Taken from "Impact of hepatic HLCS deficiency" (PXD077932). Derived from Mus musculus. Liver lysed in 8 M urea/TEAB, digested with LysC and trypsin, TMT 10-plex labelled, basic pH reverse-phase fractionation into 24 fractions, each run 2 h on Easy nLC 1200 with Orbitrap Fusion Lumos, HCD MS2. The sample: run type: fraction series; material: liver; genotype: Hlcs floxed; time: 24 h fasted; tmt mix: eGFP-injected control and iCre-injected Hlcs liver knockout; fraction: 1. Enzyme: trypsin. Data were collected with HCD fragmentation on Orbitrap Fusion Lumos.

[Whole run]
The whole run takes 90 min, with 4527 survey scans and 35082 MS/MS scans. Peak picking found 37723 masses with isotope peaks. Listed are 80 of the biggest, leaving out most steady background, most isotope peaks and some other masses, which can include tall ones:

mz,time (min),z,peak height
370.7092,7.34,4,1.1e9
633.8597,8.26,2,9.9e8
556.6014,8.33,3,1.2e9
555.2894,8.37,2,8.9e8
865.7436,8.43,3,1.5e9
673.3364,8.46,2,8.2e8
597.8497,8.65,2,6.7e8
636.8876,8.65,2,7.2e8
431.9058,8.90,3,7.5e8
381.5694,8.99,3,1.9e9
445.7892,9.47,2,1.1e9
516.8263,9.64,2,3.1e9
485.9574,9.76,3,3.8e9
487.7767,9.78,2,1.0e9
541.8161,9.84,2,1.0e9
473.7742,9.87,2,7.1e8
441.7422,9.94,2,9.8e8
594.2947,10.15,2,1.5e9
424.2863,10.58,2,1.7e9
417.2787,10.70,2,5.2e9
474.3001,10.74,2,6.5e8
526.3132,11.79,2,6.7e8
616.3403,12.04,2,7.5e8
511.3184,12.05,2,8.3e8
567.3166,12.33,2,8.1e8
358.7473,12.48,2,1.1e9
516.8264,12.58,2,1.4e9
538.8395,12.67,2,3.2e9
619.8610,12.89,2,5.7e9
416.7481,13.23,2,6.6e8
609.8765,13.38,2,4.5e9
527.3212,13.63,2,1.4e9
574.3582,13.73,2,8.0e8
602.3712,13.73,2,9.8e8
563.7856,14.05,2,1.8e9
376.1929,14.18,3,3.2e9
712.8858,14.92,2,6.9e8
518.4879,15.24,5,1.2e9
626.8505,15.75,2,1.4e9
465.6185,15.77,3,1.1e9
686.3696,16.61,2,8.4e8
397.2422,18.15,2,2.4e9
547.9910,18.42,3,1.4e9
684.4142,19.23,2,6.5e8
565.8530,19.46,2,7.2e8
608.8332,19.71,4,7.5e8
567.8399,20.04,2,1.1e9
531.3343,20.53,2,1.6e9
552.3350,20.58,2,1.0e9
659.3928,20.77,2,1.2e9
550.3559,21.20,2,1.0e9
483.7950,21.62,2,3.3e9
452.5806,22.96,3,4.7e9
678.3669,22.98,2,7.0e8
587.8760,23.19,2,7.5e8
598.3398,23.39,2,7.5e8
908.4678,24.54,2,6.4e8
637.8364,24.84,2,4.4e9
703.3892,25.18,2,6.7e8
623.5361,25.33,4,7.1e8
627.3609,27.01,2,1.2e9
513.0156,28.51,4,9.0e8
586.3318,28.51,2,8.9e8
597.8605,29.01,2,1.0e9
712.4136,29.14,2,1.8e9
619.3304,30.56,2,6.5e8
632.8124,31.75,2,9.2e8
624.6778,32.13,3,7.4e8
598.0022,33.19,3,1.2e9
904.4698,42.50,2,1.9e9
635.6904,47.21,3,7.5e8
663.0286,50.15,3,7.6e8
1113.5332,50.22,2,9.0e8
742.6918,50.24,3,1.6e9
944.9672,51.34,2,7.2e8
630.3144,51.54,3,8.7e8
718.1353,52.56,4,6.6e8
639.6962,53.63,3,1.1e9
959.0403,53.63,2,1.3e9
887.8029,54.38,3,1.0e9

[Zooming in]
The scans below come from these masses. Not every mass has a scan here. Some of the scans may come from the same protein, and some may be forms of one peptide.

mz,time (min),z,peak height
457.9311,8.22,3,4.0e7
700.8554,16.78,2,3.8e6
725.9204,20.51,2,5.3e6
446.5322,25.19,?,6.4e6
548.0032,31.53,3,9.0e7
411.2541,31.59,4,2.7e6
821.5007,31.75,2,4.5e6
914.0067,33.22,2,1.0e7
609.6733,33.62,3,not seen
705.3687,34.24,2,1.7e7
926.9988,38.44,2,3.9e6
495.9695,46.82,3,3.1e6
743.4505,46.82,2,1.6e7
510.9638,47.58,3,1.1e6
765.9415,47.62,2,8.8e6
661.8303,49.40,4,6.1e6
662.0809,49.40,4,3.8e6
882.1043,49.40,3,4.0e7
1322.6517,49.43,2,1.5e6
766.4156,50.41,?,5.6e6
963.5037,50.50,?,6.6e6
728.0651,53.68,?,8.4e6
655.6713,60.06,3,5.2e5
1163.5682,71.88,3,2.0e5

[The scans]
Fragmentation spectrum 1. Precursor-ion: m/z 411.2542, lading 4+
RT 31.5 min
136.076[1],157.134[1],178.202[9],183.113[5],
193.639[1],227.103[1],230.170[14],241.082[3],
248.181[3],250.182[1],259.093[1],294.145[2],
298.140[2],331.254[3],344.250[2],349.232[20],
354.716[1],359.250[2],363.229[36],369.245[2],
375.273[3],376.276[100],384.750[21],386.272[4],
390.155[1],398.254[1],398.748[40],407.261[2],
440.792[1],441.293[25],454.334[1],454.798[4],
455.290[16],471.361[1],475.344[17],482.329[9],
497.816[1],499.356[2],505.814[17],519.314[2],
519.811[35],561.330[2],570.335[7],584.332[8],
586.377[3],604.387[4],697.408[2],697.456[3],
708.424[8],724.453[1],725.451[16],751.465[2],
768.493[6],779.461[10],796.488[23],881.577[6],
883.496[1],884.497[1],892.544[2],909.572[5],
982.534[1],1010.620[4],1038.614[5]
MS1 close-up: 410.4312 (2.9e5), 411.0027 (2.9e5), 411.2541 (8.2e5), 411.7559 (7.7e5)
Likeliest peptide: [TMT6plex]-RLPEAIEEVK[TMT6plex] - near certain, 99%
Protein: Glyoxylate reductase/hydroxypyruvate reductase (Grhpr, Q91Z53)
Fragment annotation: 376.276 [y1 +K[TMT6plex]]; 475.344 [y2 +V]; 604.387 [y3 +E]; 386.272 [b1 +[TMT6plex]-R]; 193.639 [b1^2+]; 499.356 [b2 +L]; 250.182 [b2^2+]; 725.451 [b4 +PE]; 363.229 [b4^2+]; 796.488 [b5 +A]; 398.748 [b5^2+]; 909.572 [b6 +I]; 455.290 [b6^2+]; 1038.614 [b7 +E]; 519.811 [b7^2+]; 584.332 [b8^2+ +E]; 359.250 [y1-NH3]; 586.377 [y3-H2O]; 482.329 [b2-NH3]; 708.424 [b4-NH3]; 354.716 [b4-NH3^2+]; 779.461 [b5-NH3]; 892.544 [b6-NH3]; 471.361 [a2]; 697.456 [a4]; 768.493 [a5]; 881.577 [a6]; 1010.620 [a7]; 227.103 [int PE]; 241.082 [int EE-H2O]; 259.093 [int EE]; 298.140 [int PEA]; 230.170 [cleaved tag]

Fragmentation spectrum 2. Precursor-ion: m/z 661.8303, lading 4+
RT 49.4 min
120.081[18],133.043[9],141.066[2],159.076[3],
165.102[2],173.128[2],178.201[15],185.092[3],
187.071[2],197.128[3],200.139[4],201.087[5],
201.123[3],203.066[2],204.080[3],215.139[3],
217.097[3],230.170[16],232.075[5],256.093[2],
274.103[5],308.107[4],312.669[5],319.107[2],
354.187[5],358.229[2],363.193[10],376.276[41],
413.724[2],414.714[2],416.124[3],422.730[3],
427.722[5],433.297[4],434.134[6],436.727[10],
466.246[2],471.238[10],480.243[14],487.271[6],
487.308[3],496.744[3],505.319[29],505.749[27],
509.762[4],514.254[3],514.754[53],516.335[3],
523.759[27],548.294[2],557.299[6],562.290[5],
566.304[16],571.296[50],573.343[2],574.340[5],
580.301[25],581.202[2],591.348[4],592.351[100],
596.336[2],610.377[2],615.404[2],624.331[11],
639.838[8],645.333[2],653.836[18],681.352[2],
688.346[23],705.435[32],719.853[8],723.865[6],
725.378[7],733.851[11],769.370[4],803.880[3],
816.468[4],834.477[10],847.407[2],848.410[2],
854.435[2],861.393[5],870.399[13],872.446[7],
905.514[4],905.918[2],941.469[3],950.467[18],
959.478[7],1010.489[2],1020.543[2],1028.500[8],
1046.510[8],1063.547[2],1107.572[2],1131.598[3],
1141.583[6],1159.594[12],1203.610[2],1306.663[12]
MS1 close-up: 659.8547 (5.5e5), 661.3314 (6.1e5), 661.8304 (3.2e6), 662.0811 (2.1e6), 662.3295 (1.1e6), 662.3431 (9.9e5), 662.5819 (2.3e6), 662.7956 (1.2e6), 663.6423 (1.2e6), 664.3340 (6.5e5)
Likeliest peptide: [TMT6plex]-QEHTFSSLFC[Carbamidomethyl]ASDAEISEK[TMT6plex] - near certain, 99%
Protein: Murinoglobulin-1 (Mug1, P28665)
Fragment annotation: 376.276 [y1 +K[TMT6plex]]; 505.319 [y2 +E]; 592.351 [y3 +S]; 705.435 [y4 +I]; 834.477 [y5 +E]; 905.514 [y6 +A]; 1020.543 [y7 +D]; 1107.572 [y8 +S]; 358.229 [b1 +[TMT6plex]-Q]; 487.271 [b2 +E]; 624.331 [b3 +H]; 312.669 [b3^2+]; 725.378 [b4 +T]; 363.193 [b4^2+]; 872.446 [b5 +F]; 436.727 [b5^2+]; 959.478 [b6 +S]; 480.243 [b6^2+]; 1046.510 [b7 +S]; 523.759 [b7^2+]; 1159.594 [b8 +L]; 580.301 [b8^2+]; 1306.663 [b9 +F]; 653.836 [b9^2+]; 733.851 [b10^2+ +C[Carbamidomethyl]]; 769.370 [b11^2+ +A]; 870.399 [b13^2+ +SD]; 905.918 [b14^2+ +A]; 487.308 [y2-H2O]; 574.340 [y3-H2O]; 816.468 [y5-H2O]; 354.187 [b4-H2O^2+]; 854.435 [b5-H2O]; 427.722 [b5-H2O^2+]; 941.469 [b6-H2O]; 471.238 [b6-H2O^2+]; 1028.500 [b7-H2O]; 514.754 [b7-H2O^2+]; 1141.583 [b8-H2O]; 571.296 [b8-H2O^2+]; 803.880 [b12-H2O^2+]; 861.393 [b13-H2O^2+]; 596.336 [a3]; 1131.598 [a8]; 141.066 [int AS-H2O]; 159.076 [int AS]; 173.128 [int SL-CO]; 187.071 [int DA]; 201.087 [int AE]; 201.123 [int SL]; 203.066 [int SD]; 204.080 [int C[Carbamidomethyl]A-CO]; 232.075 [int C[Carbamidomethyl]A]; 256.093 [int ASD-H2O]; 274.103 [int ASD]; 308.107 [int FC[Carbamidomethyl]]; 319.107 [int C[Carbamidomethyl]AS]; 434.134 [int C[Carbamidomethyl]ASD]; 120.081 [imm. F]; 133.043 [imm. C(cam)]; 230.170 [cleaved tag]

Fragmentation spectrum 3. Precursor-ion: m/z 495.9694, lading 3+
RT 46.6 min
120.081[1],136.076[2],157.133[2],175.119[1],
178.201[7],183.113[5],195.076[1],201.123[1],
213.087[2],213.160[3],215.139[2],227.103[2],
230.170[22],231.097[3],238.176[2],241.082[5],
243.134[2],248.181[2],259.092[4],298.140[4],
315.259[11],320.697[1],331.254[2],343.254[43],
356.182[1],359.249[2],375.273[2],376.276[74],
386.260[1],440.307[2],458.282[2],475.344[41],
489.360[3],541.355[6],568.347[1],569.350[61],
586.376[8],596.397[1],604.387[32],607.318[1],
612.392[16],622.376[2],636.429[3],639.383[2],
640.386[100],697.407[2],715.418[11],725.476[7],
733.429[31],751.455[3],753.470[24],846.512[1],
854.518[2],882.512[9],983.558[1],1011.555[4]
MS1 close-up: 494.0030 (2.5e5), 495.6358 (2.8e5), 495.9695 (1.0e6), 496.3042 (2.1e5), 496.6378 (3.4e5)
Against scan 1, this peptide measures about 156.10 Da lighter. Recurring here: that scan's y1, y2 and y3. Moved by the same mass: that scan's b2 to 343.254 (b1 here), b4 to 569.350 (b3 here), b5 to 640.386 (b4 here), b6 to 753.470 (b5 here), b7 to 882.512 (b6 here).
Likeliest peptide: [TMT6plex]-LPEAIEEVK[TMT6plex] - near certain, 99%
Protein: Glyoxylate reductase/hydroxypyruvate reductase (Grhpr, Q91Z53)
Fragment annotation: 376.276 [y1 +K[TMT6plex]]; 475.344 [y2 +V]; 238.176 [y2^2+]; 604.387 [y3 +E]; 733.429 [y4 +E]; 846.512 [y5 +I]; 343.254 [b1 +[TMT6plex]-L]; 440.307 [b2 +P]; 569.350 [b3 +E]; 640.386 [b4 +A]; 753.470 [b5 +I]; 882.512 [b6 +E]; 1011.555 [b7 +E]; 359.249 [y1-NH3]; 586.376 [y3-H2O]; 715.418 [y4-H2O]; 622.376 [b4-H2O]; 315.259 [a1]; 541.355 [a3]; 612.392 [a4]; 725.476 [a5]; 854.518 [a6]; 983.558 [a7]; 215.139 [int IE-CO]; 227.103 [int PE]; 231.097 [int EE-CO]; 241.082 [int EE-H2O]; 243.134 [int IE]; 259.092 [int EE]; 298.140 [int PEA]; 230.170 [cleaved tag]

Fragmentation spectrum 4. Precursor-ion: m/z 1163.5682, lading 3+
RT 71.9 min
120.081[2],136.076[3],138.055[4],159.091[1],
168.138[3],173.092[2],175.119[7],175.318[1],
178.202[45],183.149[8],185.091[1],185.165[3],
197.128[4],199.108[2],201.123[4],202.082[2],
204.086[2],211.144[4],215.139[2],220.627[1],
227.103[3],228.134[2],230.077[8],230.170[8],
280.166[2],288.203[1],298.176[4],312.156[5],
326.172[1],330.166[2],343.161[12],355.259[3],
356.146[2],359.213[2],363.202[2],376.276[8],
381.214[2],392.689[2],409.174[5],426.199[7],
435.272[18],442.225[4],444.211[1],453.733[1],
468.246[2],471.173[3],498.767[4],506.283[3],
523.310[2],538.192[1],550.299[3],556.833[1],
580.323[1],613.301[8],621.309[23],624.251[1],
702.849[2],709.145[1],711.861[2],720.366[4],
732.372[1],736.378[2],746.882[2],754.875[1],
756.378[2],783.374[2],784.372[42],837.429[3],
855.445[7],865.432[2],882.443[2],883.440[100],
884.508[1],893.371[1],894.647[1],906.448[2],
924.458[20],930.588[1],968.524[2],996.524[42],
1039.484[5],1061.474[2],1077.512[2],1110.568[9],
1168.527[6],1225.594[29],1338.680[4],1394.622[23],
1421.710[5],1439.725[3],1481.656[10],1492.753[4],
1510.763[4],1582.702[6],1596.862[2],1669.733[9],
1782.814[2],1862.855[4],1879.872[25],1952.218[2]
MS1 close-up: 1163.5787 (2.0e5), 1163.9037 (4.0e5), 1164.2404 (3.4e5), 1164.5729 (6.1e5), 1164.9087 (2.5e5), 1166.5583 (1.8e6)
Likeliest peptide: [TMT6plex]-EFDYVINDLTAVPISTSPEEDSTWDFLR - near certain, 99%
Protein: Spermine synthase (Sms, P97355)
Fragment annotation: 175.119 [y1 +R]; 288.203 [y2 +L]; 435.272 [y3 +F]; 550.299 [y4 +D]; 736.378 [y5 +W]; 837.429 [y6 +T]; 924.458 [y7 +S]; 1039.484 [y8 +D]; 1168.527 [y9 +E]; 1394.622 [y11 +PE]; 1481.656 [y12 +S]; 1582.702 [y13 +T]; 1669.733 [y14 +S]; 1782.814 [y15 +I]; 1879.872 [y16 +P]; 359.213 [b1 +[TMT6plex]-E]; 506.283 [b2 +F]; 621.309 [b3 +D]; 784.372 [b4 +Y]; 883.440 [b5 +V]; 996.524 [b6 +I]; 1110.568 [b7 +N]; 1225.594 [b8 +D]; 1338.680 [b9 +L]; 1439.725 [b10 +T]; 1510.763 [b11 +A]; 906.448 [y7-H2O]; 1862.855 [y16-NH3]; 865.432 [b5-H2O]; 1421.710 [b10-H2O]; 1492.753 [b11-H2O]; 756.378 [a4]; 855.445 [a5]; 968.524 [a6]; 173.092 [int TA]; 183.149 [int PI-CO]; 185.091 [int SP]; 197.128 [int VP]; 199.108 [int PE-CO]; 201.123 [int IS]; 202.082 [int ND-CO]; 211.144 [int PI]; 215.139 [int LT]; 227.103 [int PE]; 228.134 [int IN]; 230.077 [int ND]; 280.166 [int PIS-H2O]; 298.176 [int PIS]; 312.156 [int DLT-H2O]; 330.166 [int DLT]; 343.161 [int IND]; 356.146 [int PEE]; 444.211 [int NDLT]; 471.173 [int PEED]; 120.081 [imm. F]; 136.076 [imm. Y]; 159.091 [imm. W]; 230.170 [cleaved tag]

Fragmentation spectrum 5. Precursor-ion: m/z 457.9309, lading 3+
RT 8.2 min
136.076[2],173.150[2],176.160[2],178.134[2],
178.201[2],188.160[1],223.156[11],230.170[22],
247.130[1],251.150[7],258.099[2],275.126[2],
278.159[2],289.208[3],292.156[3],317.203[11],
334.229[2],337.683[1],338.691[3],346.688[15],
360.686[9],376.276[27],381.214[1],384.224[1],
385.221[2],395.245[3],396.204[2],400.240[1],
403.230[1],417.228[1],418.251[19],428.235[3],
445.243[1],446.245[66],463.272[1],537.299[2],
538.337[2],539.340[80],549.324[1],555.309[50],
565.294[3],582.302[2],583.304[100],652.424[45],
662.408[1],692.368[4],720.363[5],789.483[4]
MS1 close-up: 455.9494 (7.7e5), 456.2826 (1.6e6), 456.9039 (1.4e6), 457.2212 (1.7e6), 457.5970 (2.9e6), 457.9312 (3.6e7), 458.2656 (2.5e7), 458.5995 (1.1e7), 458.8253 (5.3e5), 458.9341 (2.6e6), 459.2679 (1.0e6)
Likeliest peptide: [TMT6plex]-SEHHLYK[TMT6plex] - near certain, 99%
Protein: Murinoglobulin-1 (Mug1, P28665)
Fragment annotation: 376.276 [y1 +K[TMT6plex]]; 539.340 [y2 +Y]; 652.424 [y3 +L]; 789.483 [y4 +H]; 395.245 [y4^2+]; 317.203 [b1 +[TMT6plex]-S]; 446.245 [b2 +E]; 583.304 [b3 +H]; 292.156 [b3^2+]; 720.363 [b4 +H]; 360.686 [b4^2+]; 417.228 [b5^2+ +L]; 428.235 [b2-H2O]; 565.294 [b3-H2O]; 289.208 [a1]; 418.251 [a2]; 555.309 [a3]; 692.368 [a4]; 223.156 [int HL-CO]; 247.130 [int HH-CO]; 251.150 [int HL]; 275.126 [int HH]; 136.076 [imm. Y]; 230.170 [cleaved tag]

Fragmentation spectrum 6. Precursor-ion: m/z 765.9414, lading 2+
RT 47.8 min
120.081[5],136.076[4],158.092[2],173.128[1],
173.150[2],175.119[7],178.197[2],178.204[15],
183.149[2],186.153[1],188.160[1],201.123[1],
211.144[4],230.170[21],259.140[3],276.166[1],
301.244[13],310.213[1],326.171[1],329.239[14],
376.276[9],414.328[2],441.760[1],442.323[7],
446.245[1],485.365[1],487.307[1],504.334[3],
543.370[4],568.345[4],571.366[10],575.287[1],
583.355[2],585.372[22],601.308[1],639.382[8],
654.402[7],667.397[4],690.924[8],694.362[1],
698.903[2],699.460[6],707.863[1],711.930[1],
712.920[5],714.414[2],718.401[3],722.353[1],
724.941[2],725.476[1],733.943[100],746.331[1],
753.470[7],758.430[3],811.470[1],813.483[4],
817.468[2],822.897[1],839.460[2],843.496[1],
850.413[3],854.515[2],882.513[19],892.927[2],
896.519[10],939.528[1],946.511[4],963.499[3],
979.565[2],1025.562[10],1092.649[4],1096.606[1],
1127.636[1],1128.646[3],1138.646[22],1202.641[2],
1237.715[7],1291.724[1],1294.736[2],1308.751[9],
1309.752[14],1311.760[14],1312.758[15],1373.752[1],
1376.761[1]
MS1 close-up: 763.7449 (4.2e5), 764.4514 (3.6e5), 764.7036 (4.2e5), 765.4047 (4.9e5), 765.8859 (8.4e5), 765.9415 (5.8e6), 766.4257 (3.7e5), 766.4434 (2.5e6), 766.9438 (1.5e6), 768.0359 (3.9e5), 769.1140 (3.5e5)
Likeliest peptide: [TMT6plex]-VLEM[Oxidation]VEPLVTR - near certain, 99%
Protein: Apolipoprotein C-IV (Apoc4, Q61268)
Fragment annotation: 175.119 [y1 +R]; 276.166 [y2 +T]; 585.372 [y5 +PLV]; 714.414 [y6 +E]; 813.483 [y7 +V]; 1202.641 [y10 +LEM[Oxidation]]; 329.239 [b1 +[TMT6plex]-V]; 442.323 [b2 +L]; 571.366 [b3 +E]; 718.401 [b4 +M[Oxidation]]; 817.468 [b5 +V]; 946.511 [b6 +E]; 158.092 [y1-NH3]; 259.140 [y2-NH3]; 568.345 [y5-NH3]; 896.519 [y8-CH4SO]; 654.402 [b4-CH4SO]; 753.470 [b5-CH4SO]; 882.513 [b6-CH4SO]; 979.565 [b7-CH4SO]; 1025.562 [b7-H2O]; 1092.649 [b8-CH4SO]; 1138.646 [b8-H2O]; 1237.715 [b9-H2O]; 301.244 [a1]; 414.328 [a2]; 543.370 [a3]; 733.943 [precursor-CH4SO^2+]; 310.213 [int PLV]; 326.171 [int VEP]; 230.170 [cleaved tag]

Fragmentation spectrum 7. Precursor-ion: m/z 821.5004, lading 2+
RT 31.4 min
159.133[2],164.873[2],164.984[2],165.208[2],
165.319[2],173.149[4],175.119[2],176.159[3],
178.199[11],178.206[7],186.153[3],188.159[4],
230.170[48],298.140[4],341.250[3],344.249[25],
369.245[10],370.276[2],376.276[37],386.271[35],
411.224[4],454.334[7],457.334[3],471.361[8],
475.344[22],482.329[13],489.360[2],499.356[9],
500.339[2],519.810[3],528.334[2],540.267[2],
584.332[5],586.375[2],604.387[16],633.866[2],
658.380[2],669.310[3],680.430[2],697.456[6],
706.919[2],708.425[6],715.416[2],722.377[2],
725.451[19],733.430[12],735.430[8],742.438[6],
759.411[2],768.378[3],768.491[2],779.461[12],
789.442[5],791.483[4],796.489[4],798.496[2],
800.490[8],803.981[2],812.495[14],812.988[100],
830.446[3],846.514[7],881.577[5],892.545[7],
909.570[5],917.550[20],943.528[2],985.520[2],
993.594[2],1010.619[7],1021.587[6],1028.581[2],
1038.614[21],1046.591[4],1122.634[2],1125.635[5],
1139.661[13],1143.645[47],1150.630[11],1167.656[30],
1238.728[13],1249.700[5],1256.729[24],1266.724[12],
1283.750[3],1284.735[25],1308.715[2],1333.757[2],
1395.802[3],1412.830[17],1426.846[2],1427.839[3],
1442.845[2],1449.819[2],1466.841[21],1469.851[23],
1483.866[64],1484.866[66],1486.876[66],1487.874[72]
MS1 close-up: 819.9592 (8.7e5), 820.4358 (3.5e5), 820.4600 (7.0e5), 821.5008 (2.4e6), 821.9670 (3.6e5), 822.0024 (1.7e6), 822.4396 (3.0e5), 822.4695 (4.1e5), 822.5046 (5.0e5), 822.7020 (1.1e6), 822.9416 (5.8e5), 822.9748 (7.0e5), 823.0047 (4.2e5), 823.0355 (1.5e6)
The same neutral mass as scan 1, at another charge and at about the same time. Shared peaks include scan 1's b5, b6, b7, b7^2+, b8^2+, y1, y2 and y3.
Likeliest peptide: [TMT6plex]-RLPEAIEEVK[TMT6plex] - near certain, 99%
Protein: Glyoxylate reductase/hydroxypyruvate reductase (Grhpr, Q91Z53)
Fragment annotation: 376.276 [y1 +K[TMT6plex]]; 475.344 [y2 +V]; 604.387 [y3 +E]; 733.430 [y4 +E]; 846.514 [y5 +I]; 917.550 [y6 +A]; 1046.591 [y7 +E]; 1143.645 [y8 +P]; 1256.729 [y9 +L]; 386.271 [b1 +[TMT6plex]-R]; 499.356 [b2 +L]; 725.451 [b4 +PE]; 796.489 [b5 +A]; 909.570 [b6 +I]; 1038.614 [b7 +E]; 519.810 [b7^2+]; 1167.656 [b8 +E]; 584.332 [b8^2+]; 1266.724 [b9 +V]; 633.866 [b9^2+]; 457.334 [y2-H2O]; 586.375 [y3-H2O]; 715.416 [y4-H2O]; 1028.581 [y7-H2O]; 1125.635 [y8-H2O]; 1238.728 [y9-H2O]; 482.329 [b2-NH3]; 708.425 [b4-NH3]; 779.461 [b5-NH3]; 892.545 [b6-NH3]; 1021.587 [b7-NH3]; 1150.630 [b8-NH3]; 1249.700 [b9-NH3]; 471.361 [a2]; 697.456 [a4]; 768.491 [a5]; 881.577 [a6]; 1010.619 [a7]; 1139.661 [a8]; 812.495 [precursor-H2O^2+]; 812.988 [precursor-NH3^2+]; 298.140 [int PEA]; 411.224 [int LPEA]; 540.267 [int PEAIE]; 669.310 [int PEAIEE]; 230.170 [cleaved tag]

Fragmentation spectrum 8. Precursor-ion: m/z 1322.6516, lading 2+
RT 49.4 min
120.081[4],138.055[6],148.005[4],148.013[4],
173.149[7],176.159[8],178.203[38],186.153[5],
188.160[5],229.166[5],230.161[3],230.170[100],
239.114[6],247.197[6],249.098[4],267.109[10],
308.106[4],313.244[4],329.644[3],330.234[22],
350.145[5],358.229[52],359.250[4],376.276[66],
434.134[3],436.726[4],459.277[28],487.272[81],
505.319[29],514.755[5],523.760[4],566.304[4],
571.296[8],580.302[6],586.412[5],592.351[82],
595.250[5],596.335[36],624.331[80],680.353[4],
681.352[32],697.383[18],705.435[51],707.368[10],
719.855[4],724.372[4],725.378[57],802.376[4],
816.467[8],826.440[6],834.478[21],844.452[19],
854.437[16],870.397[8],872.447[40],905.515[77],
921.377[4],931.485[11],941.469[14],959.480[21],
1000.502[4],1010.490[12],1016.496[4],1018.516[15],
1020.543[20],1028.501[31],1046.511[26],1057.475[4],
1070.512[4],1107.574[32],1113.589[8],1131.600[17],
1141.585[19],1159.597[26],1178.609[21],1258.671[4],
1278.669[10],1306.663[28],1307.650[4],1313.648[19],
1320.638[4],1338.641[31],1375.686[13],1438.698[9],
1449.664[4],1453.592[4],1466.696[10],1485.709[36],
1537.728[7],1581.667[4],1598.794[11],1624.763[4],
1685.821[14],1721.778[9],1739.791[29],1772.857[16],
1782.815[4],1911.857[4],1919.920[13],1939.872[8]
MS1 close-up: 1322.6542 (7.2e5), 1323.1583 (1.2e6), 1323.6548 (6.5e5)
The same neutral mass as scan 2, at another charge and at about the same time. The peaks in common include scan 2's y1, y2, y3, y4, y5, y6, y7 and y8.
Likeliest peptide: [TMT6plex]-QEHTFSSLFC[Carbamidomethyl]ASDAEISEK[TMT6plex] - near certain, 99%
Protein: Murinoglobulin-1 (Mug1, P28665)
Fragment annotation: 376.276 [y1 +K[TMT6plex]]; 505.319 [y2 +E]; 592.351 [y3 +S]; 705.435 [y4 +I]; 834.478 [y5 +E]; 905.515 [y6 +A]; 1020.543 [y7 +D]; 1107.574 [y8 +S]; 1178.609 [y9 +A]; 1338.641 [y10 +C[Carbamidomethyl]]; 1485.709 [y11 +F]; 1598.794 [y12 +L]; 1685.821 [y13 +S]; 1772.857 [y14 +S]; 1919.920 [y15 +F]; 358.229 [b1 +[TMT6plex]-Q]; 487.272 [b2 +E]; 624.331 [b3 +H]; 725.378 [b4 +T]; 872.447 [b5 +F]; 959.480 [b6 +S]; 1046.511 [b7 +S]; 1159.597 [b8 +L]; 1306.663 [b9 +F]; 1466.696 [b10 +C[Carbamidomethyl]]; 1537.728 [b11 +A]; 1624.763 [b12 +S]; 1739.791 [b13 +D]; 870.397 [b13^2+]; 1939.872 [b15 +AE]; 359.250 [y1-NH3]; 816.467 [y5-H2O]; 1320.638 [y10-H2O]; 707.368 [b4-H2O]; 854.437 [b5-H2O]; 941.469 [b6-H2O]; 1028.501 [b7-H2O]; 1141.585 [b8-H2O]; 1449.664 [b10-NH3]; 1721.778 [b13-H2O]; 330.234 [a1]; 459.277 [a2]; 596.335 [a3]; 697.383 [a4]; 844.452 [a5]; 931.485 [a6]; 1018.516 [a7]; 1131.600 [a8]; 1278.669 [a9]; 1438.698 [a10]; 1313.648 [precursor-H2O^2+]; 239.114 [int HT]; 249.098 [int EH-H2O]; 267.109 [int EH]; 308.106 [int FC[Carbamidomethyl]]; 434.134 [int C[Carbamidomethyl]ASD]; 120.081 [imm. F]; 230.170 [cleaved tag]

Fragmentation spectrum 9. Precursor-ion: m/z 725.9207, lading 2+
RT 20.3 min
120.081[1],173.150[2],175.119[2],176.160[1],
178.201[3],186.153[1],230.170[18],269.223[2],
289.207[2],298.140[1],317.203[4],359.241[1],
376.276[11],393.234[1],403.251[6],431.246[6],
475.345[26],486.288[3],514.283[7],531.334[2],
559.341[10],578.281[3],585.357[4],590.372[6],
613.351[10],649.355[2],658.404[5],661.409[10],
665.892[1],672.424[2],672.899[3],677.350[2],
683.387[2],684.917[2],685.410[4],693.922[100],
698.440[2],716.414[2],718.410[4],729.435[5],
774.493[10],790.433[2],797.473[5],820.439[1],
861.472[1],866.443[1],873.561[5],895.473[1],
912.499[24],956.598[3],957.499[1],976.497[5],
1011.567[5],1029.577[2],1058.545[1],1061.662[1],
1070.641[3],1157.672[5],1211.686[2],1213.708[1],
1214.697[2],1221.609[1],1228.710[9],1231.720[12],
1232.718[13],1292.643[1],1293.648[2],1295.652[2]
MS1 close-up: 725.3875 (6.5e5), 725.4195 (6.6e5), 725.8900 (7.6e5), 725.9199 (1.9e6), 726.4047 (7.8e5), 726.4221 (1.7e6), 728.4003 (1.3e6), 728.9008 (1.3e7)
Likeliest peptide: [TMT6plex]-SNM[Oxidation]VIADVK[TMT6plex] - near certain, 99%
Protein: Murinoglobulin-1 (Mug1, P28665) (or a close relative)
Fragment annotation: 376.276 [y1 +K[TMT6plex]]; 475.345 [y2 +V]; 590.372 [y3 +D]; 661.409 [y4 +A]; 774.493 [y5 +I]; 873.561 [y6 +V]; 317.203 [b1 +[TMT6plex]-S]; 431.246 [b2 +N]; 578.281 [b3 +M[Oxidation]]; 677.350 [b4 +V]; 790.433 [b5 +I]; 861.472 [b6 +A]; 976.497 [b7 +D]; 956.598 [y7-CH4SO]; 1070.641 [y8-CH4SO]; 514.283 [b3-CH4SO]; 613.351 [b4-CH4SO]; 797.473 [b6-CH4SO]; 912.499 [b7-CH4SO]; 1011.567 [b8-CH4SO]; 1058.545 [b8-NH3]; 289.207 [a1]; 403.251 [a2]; 649.355 [a4]; 693.922 [precursor-CH4SO^2+]; 230.170 [cleaved tag]

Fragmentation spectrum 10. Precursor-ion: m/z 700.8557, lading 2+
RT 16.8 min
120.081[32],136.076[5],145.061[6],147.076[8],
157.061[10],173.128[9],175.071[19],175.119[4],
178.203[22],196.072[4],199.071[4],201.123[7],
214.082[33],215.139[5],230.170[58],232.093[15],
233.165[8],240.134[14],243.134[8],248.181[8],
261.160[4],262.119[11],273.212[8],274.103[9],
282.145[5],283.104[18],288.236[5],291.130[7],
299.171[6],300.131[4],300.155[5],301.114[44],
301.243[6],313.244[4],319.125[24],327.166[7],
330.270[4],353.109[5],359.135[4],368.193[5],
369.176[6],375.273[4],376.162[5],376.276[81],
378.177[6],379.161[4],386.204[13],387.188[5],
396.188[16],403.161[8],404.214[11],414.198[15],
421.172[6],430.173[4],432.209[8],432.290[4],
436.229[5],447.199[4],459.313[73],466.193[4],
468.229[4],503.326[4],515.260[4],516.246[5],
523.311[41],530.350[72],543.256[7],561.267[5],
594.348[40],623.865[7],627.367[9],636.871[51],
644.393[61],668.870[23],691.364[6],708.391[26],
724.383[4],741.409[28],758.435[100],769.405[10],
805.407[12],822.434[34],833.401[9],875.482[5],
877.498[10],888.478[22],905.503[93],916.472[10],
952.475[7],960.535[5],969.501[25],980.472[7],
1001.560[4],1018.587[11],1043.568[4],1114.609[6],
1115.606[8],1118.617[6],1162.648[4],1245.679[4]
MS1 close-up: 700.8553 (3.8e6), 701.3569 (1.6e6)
Likeliest peptide: SSGSLFNNAM[Oxidation]K[TMT6plex] - near certain, 99%
Protein: Murinoglobulin-1 (Mug1, P28665)
Fragment annotation: 376.276 [y1 +K[TMT6plex]]; 523.311 [y2 +M[Oxidation]]; 594.348 [y3 +A]; 708.391 [y4 +N]; 822.434 [y5 +N]; 969.501 [y6 +F]; 175.071 [b2 +SS]; 232.093 [b3 +G]; 319.125 [b4 +S]; 432.209 [b5 +L]; 459.313 [y2-CH4SO]; 530.350 [y3-CH4SO]; 644.393 [y4-CH4SO]; 691.364 [y4-NH3]; 758.435 [y5-CH4SO]; 805.407 [y5-NH3]; 905.503 [y6-CH4SO]; 952.475 [y6-NH3]; 1018.587 [y7-CH4SO]; 1162.648 [y9-CH4SO]; 157.061 [b2-H2O]; 214.082 [b3-H2O]; 301.114 [b4-H2O]; 414.198 [b5-H2O]; 561.267 [b6-H2O]; 147.076 [a2]; 291.130 [a4]; 404.214 [a5]; 300.131 [int NNA]; 376.162 [int FNN]; 447.199 [int FNNA]; 120.081 [imm. F]; 230.170 [cleaved tag]

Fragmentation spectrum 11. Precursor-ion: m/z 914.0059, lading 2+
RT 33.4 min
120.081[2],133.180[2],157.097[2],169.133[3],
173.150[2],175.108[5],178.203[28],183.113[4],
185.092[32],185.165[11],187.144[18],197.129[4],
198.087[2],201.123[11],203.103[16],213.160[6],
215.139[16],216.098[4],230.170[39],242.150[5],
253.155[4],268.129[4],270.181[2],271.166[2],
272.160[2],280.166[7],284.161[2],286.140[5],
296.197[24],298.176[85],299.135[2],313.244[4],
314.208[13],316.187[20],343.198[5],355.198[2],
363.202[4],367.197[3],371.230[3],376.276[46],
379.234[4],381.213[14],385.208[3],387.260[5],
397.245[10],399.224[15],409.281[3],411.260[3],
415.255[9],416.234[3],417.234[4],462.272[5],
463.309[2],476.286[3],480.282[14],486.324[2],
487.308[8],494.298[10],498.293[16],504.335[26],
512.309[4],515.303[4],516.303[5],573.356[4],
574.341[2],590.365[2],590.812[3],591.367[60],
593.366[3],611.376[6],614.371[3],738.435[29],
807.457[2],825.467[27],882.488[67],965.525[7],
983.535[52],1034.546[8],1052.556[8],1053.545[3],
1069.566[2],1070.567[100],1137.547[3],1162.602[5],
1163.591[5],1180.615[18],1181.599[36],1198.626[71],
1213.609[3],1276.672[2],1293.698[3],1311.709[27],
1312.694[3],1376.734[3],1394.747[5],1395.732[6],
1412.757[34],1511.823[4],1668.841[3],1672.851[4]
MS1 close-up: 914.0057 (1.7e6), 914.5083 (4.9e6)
Likeliest peptide: TTLVTIQSTGSFSQK[TMT6plex] - near certain, 99%
Protein: Murinoglobulin-1 (Mug1, P28665)
Fragment annotation: 376.276 [y1 +K[TMT6plex]]; 504.335 [y2 +Q]; 591.367 [y3 +S]; 738.435 [y4 +F]; 825.467 [y5 +S]; 882.488 [y6 +G]; 983.535 [y7 +T]; 1070.567 [y8 +S]; 1198.626 [y9 +Q]; 1311.709 [y10 +I]; 1412.757 [y11 +T]; 1511.823 [y12 +V]; 203.103 [b2 +TT]; 316.187 [b3 +L]; 415.255 [b4 +V]; 516.303 [b5 +T]; 486.324 [y2-H2O]; 487.308 [y2-NH3]; 573.356 [y3-H2O]; 574.341 [y3-NH3]; 807.457 [y5-H2O]; 965.525 [y7-H2O]; 1052.556 [y8-H2O]; 1053.545 [y8-NH3]; 1180.615 [y9-H2O]; 1181.599 [y9-NH3]; 590.812 [y9-H2O^2+]; 1293.698 [y10-H2O]; 1394.747 [y11-H2O]; 1395.732 [y11-NH3]; 185.092 [b2-H2O]; 298.176 [b3-H2O]; 397.245 [b4-H2O]; 498.293 [b5-H2O]; 611.376 [b6-H2O]; 175.108 [a2]; 387.260 [a4]; 183.113 [int VT-H2O]; 185.165 [int LV-CO]; 187.144 [int TL-CO]; 197.129 [int TL-H2O]; 198.087 [int QS-H2O]; 201.123 [int VT]; 213.160 [int LV]; 215.139 [int TL]; 216.098 [int QS]; 242.150 [int IQ]; 296.197 [int TLV-H2O]; 314.208 [int TLV]; 343.198 [int TIQ]; 120.081 [imm. F]; 230.170 [cleaved tag]

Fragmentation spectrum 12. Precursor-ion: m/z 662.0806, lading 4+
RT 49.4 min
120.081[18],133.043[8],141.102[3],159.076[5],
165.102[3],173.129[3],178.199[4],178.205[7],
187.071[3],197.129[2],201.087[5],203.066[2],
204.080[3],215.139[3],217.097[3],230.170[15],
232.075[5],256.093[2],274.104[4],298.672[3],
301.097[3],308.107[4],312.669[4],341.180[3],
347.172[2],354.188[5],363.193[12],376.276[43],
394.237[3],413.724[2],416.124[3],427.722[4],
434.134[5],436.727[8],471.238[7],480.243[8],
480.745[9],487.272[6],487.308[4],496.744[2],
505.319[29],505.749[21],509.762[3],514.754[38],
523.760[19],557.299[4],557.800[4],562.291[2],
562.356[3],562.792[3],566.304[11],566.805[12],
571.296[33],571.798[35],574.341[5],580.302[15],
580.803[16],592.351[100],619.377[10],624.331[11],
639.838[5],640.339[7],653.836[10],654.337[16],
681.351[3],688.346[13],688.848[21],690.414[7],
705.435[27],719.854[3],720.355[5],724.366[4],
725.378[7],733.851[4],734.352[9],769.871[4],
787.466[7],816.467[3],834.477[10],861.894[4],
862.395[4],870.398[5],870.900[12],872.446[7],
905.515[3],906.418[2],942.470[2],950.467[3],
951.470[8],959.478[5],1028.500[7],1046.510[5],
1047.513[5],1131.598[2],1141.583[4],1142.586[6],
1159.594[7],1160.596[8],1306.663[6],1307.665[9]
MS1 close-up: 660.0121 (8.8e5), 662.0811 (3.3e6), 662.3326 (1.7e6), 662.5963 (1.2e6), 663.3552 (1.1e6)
Likeliest peptide: [TMT6plex]-QEHTFSSLFC[Carbamidomethyl]ASDAEISEK[TMT6plex] via the M+1 peak - near certain, 99%
Protein: Murinoglobulin-1 (Mug1, P28665)
Fragment annotation: 376.276 [y1 +K[TMT6plex]]; 505.319 [y2 +E]; 592.351 [y3 +S]; 705.435 [y4 +I]; 834.477 [y5 +E]; 905.515 [y6 +A]; 487.272 [b2 +[TMT6plex]-QE]; 624.331 [b3 +H]; 312.669 [b3^2+]; 725.378 [b4 +T]; 363.193 [b4^2+]; 872.446 [b5 +F]; 436.727 [b5^2+]; 959.478 [b6 +S]; 480.243 [b6^2+]; 1046.510 [b7 +S]; 523.760 [b7^2+]; 1159.594 [b8 +L]; 580.302 [b8^2+]; 1306.663 [b9 +F]; 653.836 [b9^2+]; 733.851 [b10^2+ +C[Carbamidomethyl]]; 870.398 [b13^2+ +ASD]; 487.308 [y2-H2O]; 574.341 [y3-H2O]; 816.467 [y5-H2O]; 1160.596 [y9-H2O]; 580.803 [y9-H2O^2+]; 734.352 [y11-H2O^2+]; 951.470 [y15-H2O^2+]; 354.188 [b4-H2O^2+]; 427.722 [b5-H2O^2+]; 471.238 [b6-H2O^2+]; 1028.500 [b7-H2O]; 514.754 [b7-H2O^2+]; 1141.583 [b8-H2O]; 571.296 [b8-H2O^2+]; 1131.598 [a8]; 159.076 [int AS]; 187.071 [int DA]; 201.087 [int AE]; 203.066 [int SD]; 204.080 [int C[Carbamidomethyl]A-CO]; 232.075 [int C[Carbamidomethyl]A]; 256.093 [int ASD-H2O]; 274.104 [int ASD]; 308.107 [int FC[Carbamidomethyl]]; 434.134 [int C[Carbamidomethyl]ASD]; 120.081 [imm. F]; 133.043 [imm. C(cam)]; 230.170 [cleaved tag]; 480.745 [b6^2+ iso1]; 571.798 [b8-H2O^2+ iso1]; 654.337 [b9^2+ iso1]; 870.900 [b13^2+ iso1]; 1047.513 [b7 iso1]; 1142.586 [b8-H2O iso1]; 1307.665 [b9 iso1]

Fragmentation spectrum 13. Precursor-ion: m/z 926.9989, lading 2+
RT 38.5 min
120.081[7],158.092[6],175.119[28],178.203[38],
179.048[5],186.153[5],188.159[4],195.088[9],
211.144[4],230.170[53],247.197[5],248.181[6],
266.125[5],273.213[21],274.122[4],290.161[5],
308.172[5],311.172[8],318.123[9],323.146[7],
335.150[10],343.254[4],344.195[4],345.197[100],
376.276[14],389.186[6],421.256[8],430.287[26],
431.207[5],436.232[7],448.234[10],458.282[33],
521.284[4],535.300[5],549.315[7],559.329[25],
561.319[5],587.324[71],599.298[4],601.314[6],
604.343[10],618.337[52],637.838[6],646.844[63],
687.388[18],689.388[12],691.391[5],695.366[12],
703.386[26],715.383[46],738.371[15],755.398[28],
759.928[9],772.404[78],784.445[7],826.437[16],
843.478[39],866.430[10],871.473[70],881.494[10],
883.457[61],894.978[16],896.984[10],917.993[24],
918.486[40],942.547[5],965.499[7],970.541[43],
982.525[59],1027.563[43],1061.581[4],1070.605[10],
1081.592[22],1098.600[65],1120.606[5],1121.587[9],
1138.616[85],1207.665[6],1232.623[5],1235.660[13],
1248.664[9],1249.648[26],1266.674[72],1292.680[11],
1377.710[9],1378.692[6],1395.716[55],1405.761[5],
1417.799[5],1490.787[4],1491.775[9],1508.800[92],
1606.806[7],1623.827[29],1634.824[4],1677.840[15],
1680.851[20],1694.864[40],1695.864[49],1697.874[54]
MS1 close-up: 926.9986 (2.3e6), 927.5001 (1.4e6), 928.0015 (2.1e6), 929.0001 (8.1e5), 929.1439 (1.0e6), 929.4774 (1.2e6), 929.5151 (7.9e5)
Likeliest peptide: [TMT6plex]-DLEQGVVGAHGLLC[Carbamidomethyl]R - near certain, 99%
Protein: Glyoxylate reductase/hydroxypyruvate reductase (Grhpr, Q91Z53)
Fragment annotation: 175.119 [y1 +R]; 335.150 [y2 +C[Carbamidomethyl]]; 448.234 [y3 +L]; 561.319 [y4 +L]; 618.337 [y5 +G]; 755.398 [y6 +H]; 826.437 [y7 +A]; 883.457 [y8 +G]; 982.525 [y9 +V]; 1081.592 [y10 +V]; 1138.616 [y11 +G]; 1266.674 [y12 +Q]; 1395.716 [y13 +E]; 1508.800 [y14 +L]; 345.197 [b1 +[TMT6plex]-D]; 458.282 [b2 +L]; 587.324 [b3 +E]; 715.383 [b4 +Q]; 772.404 [b5 +G]; 871.473 [b6 +V]; 970.541 [b7 +V]; 1027.563 [b8 +G]; 1098.600 [b9 +A]; 1235.660 [b10 +H]; 1292.680 [b11 +G]; 646.844 [b11^2+]; 1405.761 [b12 +L]; 703.386 [b12^2+]; 759.928 [b13^2+ +L]; 158.092 [y1-NH3]; 318.123 [y2-NH3]; 431.207 [y3-NH3]; 601.314 [y5-NH3]; 738.371 [y6-NH3]; 866.430 [y8-NH3]; 965.499 [y9-NH3]; 1121.587 [y11-NH3]; 1249.648 [y12-NH3]; 1377.710 [y13-H2O]; 1378.692 [y13-NH3]; 1490.787 [y14-H2O]; 1491.775 [y14-NH3]; 637.838 [b11-H2O^2+]; 430.287 [a2]; 559.329 [a3]; 687.388 [a4]; 843.478 [a6]; 942.547 [a7]; 1070.605 [a9]; 1207.665 [a10]; 917.993 [precursor-H2O^2+]; 918.486 [precursor-NH3^2+]; 195.088 [int HG]; 266.125 [int GAH]; 274.122 [int LC[Carbamidomethyl]]; 308.172 [int HGL]; 323.146 [int GAHG]; 421.256 [int HGLL]; 230.170 [cleaved tag]

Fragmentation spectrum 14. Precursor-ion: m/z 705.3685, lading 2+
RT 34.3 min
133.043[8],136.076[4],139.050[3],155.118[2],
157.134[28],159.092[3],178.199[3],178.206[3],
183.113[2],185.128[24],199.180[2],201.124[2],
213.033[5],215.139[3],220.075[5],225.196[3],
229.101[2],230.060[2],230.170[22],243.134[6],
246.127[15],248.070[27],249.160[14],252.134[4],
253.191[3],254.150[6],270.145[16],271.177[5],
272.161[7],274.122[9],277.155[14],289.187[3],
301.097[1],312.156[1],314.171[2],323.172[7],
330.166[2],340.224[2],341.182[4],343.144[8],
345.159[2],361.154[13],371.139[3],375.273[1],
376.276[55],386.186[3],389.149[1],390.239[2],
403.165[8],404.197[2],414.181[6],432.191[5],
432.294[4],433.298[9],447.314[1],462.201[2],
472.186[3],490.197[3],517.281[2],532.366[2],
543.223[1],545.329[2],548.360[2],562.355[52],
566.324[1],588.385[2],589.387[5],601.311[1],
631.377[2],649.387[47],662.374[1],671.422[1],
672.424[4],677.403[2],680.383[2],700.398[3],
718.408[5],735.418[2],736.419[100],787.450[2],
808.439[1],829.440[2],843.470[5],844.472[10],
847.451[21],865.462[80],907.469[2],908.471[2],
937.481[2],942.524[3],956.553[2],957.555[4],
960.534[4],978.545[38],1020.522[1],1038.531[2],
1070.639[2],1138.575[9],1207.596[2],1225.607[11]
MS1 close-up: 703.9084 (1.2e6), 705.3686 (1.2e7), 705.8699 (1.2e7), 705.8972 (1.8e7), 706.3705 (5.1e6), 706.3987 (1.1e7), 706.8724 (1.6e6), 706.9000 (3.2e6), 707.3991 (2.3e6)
Likeliest peptide: ALSC[Carbamidomethyl]LESSWK[TMT6plex] - near certain, 99%
Protein: Murinoglobulin-1 (Mug1, P28665) (or a close relative)
Fragment annotation: 376.276 [y1 +K[TMT6plex]]; 562.355 [y2 +W]; 649.387 [y3 +S]; 736.419 [y4 +S]; 865.462 [y5 +E]; 978.545 [y6 +L]; 1138.575 [y7 +C[Carbamidomethyl]]; 1225.607 [y8 +S]; 185.128 [b2 +AL]; 272.161 [b3 +S]; 432.191 [b4 +C[Carbamidomethyl]]; 545.329 [y2-NH3]; 631.377 [y3-H2O]; 718.408 [y4-H2O]; 847.451 [y5-H2O]; 960.534 [y6-H2O]; 1207.596 [y8-H2O]; 254.150 [b3-H2O]; 414.181 [b4-H2O]; 157.134 [a2]; 404.197 [a4]; 183.113 [int LS-H2O]; 201.124 [int LS]; 215.139 [int LE-CO]; 220.075 [int SC[Carbamidomethyl]-CO]; 230.060 [int SC[Carbamidomethyl]-H2O]; 243.134 [int LE]; 246.127 [int C[Carbamidomethyl]L-CO]; 248.070 [int SC[Carbamidomethyl]]; 274.122 [int C[Carbamidomethyl]L]; 312.156 [int LES-H2O]; 330.166 [int LES]; 343.144 [int LSC[Carbamidomethyl]-H2O]; 361.154 [int LSC[Carbamidomethyl]]; 403.165 [int C[Carbamidomethyl]LE]; 490.197 [int SC[Carbamidomethyl]LE]; 133.043 [imm. C(cam)]; 159.092 [imm. W]; 230.170 [cleaved tag]

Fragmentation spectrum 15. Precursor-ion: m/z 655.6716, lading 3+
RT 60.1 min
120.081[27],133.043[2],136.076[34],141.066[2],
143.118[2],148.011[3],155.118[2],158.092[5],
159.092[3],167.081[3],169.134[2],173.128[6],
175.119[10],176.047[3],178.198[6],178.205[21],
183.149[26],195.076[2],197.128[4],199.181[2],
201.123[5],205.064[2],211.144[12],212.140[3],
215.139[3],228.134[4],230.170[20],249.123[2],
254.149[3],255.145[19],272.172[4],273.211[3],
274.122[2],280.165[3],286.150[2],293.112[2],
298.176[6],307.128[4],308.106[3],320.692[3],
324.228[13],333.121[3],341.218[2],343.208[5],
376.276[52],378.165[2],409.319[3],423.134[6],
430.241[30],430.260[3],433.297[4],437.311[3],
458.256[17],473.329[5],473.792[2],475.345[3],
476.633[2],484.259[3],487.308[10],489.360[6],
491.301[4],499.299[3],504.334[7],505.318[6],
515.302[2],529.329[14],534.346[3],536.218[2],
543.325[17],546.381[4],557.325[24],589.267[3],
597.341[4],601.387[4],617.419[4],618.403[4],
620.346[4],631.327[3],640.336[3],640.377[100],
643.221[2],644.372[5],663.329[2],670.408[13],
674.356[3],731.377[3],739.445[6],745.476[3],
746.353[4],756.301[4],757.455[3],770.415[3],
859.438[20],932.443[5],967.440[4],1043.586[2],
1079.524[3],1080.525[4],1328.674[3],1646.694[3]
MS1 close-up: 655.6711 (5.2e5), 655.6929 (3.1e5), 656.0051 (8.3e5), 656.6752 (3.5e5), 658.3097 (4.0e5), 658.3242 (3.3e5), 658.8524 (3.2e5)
Likeliest peptide: LPIIC[Carbamidomethyl]FDYGM[Oxidation]VPISAPR - near certain, 99%
Protein: Murinoglobulin-1 (Mug1, P28665)
Fragment annotation: 175.119 [y1 +R]; 272.172 [y2 +P]; 343.208 [y3 +A]; 430.241 [y4 +S]; 543.325 [y5 +I]; 640.377 [y6 +P]; 320.692 [y6^2+]; 739.445 [y7 +V]; 211.144 [b2 +LP]; 324.228 [b3 +I]; 437.311 [b4 +I]; 597.341 [b5 +C[Carbamidomethyl]]; 859.438 [b7 +FD]; 1079.524 [b9 +YG]; 158.092 [y1-NH3]; 255.145 [y2-NH3]; 183.149 [a2]; 409.319 [a4]; 169.134 [int VP-CO]; 173.128 [int IS-CO]; 197.128 [int VP]; 201.123 [int IS]; 205.064 [int GM[Oxidation]]; 274.122 [int IC[Carbamidomethyl]]; 280.165 [int PIS-H2O]; 298.176 [int PIS]; 308.106 [int C[Carbamidomethyl]F]; 423.134 [int C[Carbamidomethyl]FD]; 484.259 [int PIIC[Carbamidomethyl]]; 536.218 [int IC[Carbamidomethyl]FD]; 631.327 [int PIIC[Carbamidomethyl]F]; 746.353 [int PIIC[Carbamidomethyl]FD]; 120.081 [imm. F]; 133.043 [imm. C(cam)]; 136.076 [imm. Y]

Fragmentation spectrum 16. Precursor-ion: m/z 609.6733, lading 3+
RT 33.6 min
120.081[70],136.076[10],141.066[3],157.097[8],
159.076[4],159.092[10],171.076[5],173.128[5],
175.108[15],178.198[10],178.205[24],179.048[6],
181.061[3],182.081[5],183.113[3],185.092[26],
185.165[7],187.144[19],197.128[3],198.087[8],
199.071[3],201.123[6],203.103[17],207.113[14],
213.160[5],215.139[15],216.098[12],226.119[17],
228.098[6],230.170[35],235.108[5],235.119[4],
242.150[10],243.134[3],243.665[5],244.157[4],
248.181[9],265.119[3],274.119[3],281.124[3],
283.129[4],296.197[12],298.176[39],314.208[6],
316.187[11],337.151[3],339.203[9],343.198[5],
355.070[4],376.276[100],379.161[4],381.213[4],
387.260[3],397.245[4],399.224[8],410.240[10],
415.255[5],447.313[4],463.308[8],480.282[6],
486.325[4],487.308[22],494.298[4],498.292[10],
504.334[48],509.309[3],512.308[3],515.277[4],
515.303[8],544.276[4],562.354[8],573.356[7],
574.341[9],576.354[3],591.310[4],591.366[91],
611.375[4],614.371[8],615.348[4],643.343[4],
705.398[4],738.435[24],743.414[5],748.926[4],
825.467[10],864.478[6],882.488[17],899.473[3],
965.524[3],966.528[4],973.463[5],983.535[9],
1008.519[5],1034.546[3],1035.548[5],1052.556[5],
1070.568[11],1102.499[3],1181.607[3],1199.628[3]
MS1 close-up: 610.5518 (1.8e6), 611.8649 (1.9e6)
Same neutral mass as scan 11, in a different charge state and at about the same time. The peaks in common include that scan's y1, y2, y3, y4, y5, y6, y7 and y8.
Likeliest peptide: TTLVTIQSTGSFSQK[TMT6plex] - near certain, 99%
Protein: Murinoglobulin-1 (Mug1, P28665)
Fragment annotation: 376.276 [y1 +K[TMT6plex]]; 504.334 [y2 +Q]; 591.366 [y3 +S]; 738.435 [y4 +F]; 825.467 [y5 +S]; 882.488 [y6 +G]; 983.535 [y7 +T]; 1070.568 [y8 +S]; 203.103 [b2 +TT]; 316.187 [b3 +L]; 415.255 [b4 +V]; 486.325 [y2-H2O]; 487.308 [y2-NH3]; 244.157 [y2-NH3^2+]; 573.356 [y3-H2O]; 574.341 [y3-NH3]; 864.478 [y6-H2O]; 965.524 [y7-H2O]; 1052.556 [y8-H2O]; 1181.607 [y9-NH3]; 185.092 [b2-H2O]; 298.176 [b3-H2O]; 397.245 [b4-H2O]; 498.292 [b5-H2O]; 611.375 [b6-H2O]; 175.108 [a2]; 387.260 [a4]; 141.066 [int TG-H2O]; 159.076 [int TG]; 173.128 [int VT-CO]; 183.113 [int VT-H2O]; 185.165 [int LV-CO]; 187.144 [int TL-CO]; 197.128 [int TL-H2O]; 198.087 [int QS-H2O]; 201.123 [int VT]; 207.113 [int SF-CO]; 213.160 [int LV]; 215.139 [int TL]; 216.098 [int QS]; 235.108 [int SF]; 242.150 [int IQ]; 296.197 [int TLV-H2O]; 314.208 [int TLV]; 343.198 [int TIQ]; 379.161 [int GSFS]; 120.081 [imm. F]; 230.170 [cleaved tag]

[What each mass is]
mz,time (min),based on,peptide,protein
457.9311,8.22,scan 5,[TMT6plex]-SEHHLYK[TMT6plex],Mug1
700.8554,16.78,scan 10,SSGSLFNNAM[Oxidation]K[TMT6plex],Mug1
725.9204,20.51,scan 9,[TMT6plex]-SNM[Oxidation]VIADVK[TMT6plex],Mug1 (or a close relative)
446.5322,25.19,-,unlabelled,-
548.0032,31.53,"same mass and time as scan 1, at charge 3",[TMT6plex]-RLPEAIEEVK[TMT6plex],Grhpr
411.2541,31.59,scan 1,[TMT6plex]-RLPEAIEEVK[TMT6plex],Grhpr
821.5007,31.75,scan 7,[TMT6plex]-RLPEAIEEVK[TMT6plex],Grhpr
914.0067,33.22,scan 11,TTLVTIQSTGSFSQK[TMT6plex],Mug1
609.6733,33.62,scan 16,TTLVTIQSTGSFSQK[TMT6plex],Mug1
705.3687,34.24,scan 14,ALSC[Carbamidomethyl]LESSWK[TMT6plex],Mug1 (or a close relative)
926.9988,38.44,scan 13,[TMT6plex]-DLEQGVVGAHGLLC[Carbamidomethyl]R,Grhpr
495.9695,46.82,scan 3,[TMT6plex]-LPEAIEEVK[TMT6plex],Grhpr
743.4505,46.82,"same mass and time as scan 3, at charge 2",[TMT6plex]-LPEAIEEVK[TMT6plex],Grhpr
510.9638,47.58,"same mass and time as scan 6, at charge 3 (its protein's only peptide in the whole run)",[TMT6plex]-VLEM[Oxidation]VEPLVTR,Apoc4 (rests on one peptide)
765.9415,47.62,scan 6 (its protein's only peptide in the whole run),[TMT6plex]-VLEM[Oxidation]VEPLVTR,Apoc4 (rests on one peptide)
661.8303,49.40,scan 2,[TMT6plex]-QEHTFSSLFC[Carbamidomethyl]ASDAEISEK[TMT6plex],Mug1
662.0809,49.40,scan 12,[TMT6plex]-QEHTFSSLFC[Carbamidomethyl]ASDAEISEK[TMT6plex] via the M+1 peak,Mug1
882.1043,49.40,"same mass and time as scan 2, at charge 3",[TMT6plex]-QEHTFSSLFC[Carbamidomethyl]ASDAEISEK[TMT6plex],Mug1
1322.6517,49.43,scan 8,[TMT6plex]-QEHTFSSLFC[Carbamidomethyl]ASDAEISEK[TMT6plex],Mug1
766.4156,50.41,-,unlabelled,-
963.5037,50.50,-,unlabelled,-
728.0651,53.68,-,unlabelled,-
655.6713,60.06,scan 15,LPIIC[Carbamidomethyl]FDYGM[Oxidation]VPISAPR,Mug1
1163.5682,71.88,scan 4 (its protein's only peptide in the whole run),[TMT6plex]-EFDYVINDLTAVPISTSPEEDSTWDFLR,Sms (rests on one peptide)

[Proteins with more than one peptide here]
- Scans 1, 3, 7 and 13: 3 peptides of Glyoxylate reductase/hydroxypyruvate reductase (Grhpr, Q91Z53). These scans cover residues 44-58 and 125-134 of its 328 residues.
- Scans 2, 5, 8, 9, 10, 11, 12, 14, 15 and 16: 7 peptides of Murinoglobulin-1 (Mug1, P28665). These scans cover residues 676-692, 914-932, 1084-1094, 1126-1135, 1194-1200, 1277-1291 and 1378-1386 of its 1476 residues. 2 of the peptides could also come from a close relative.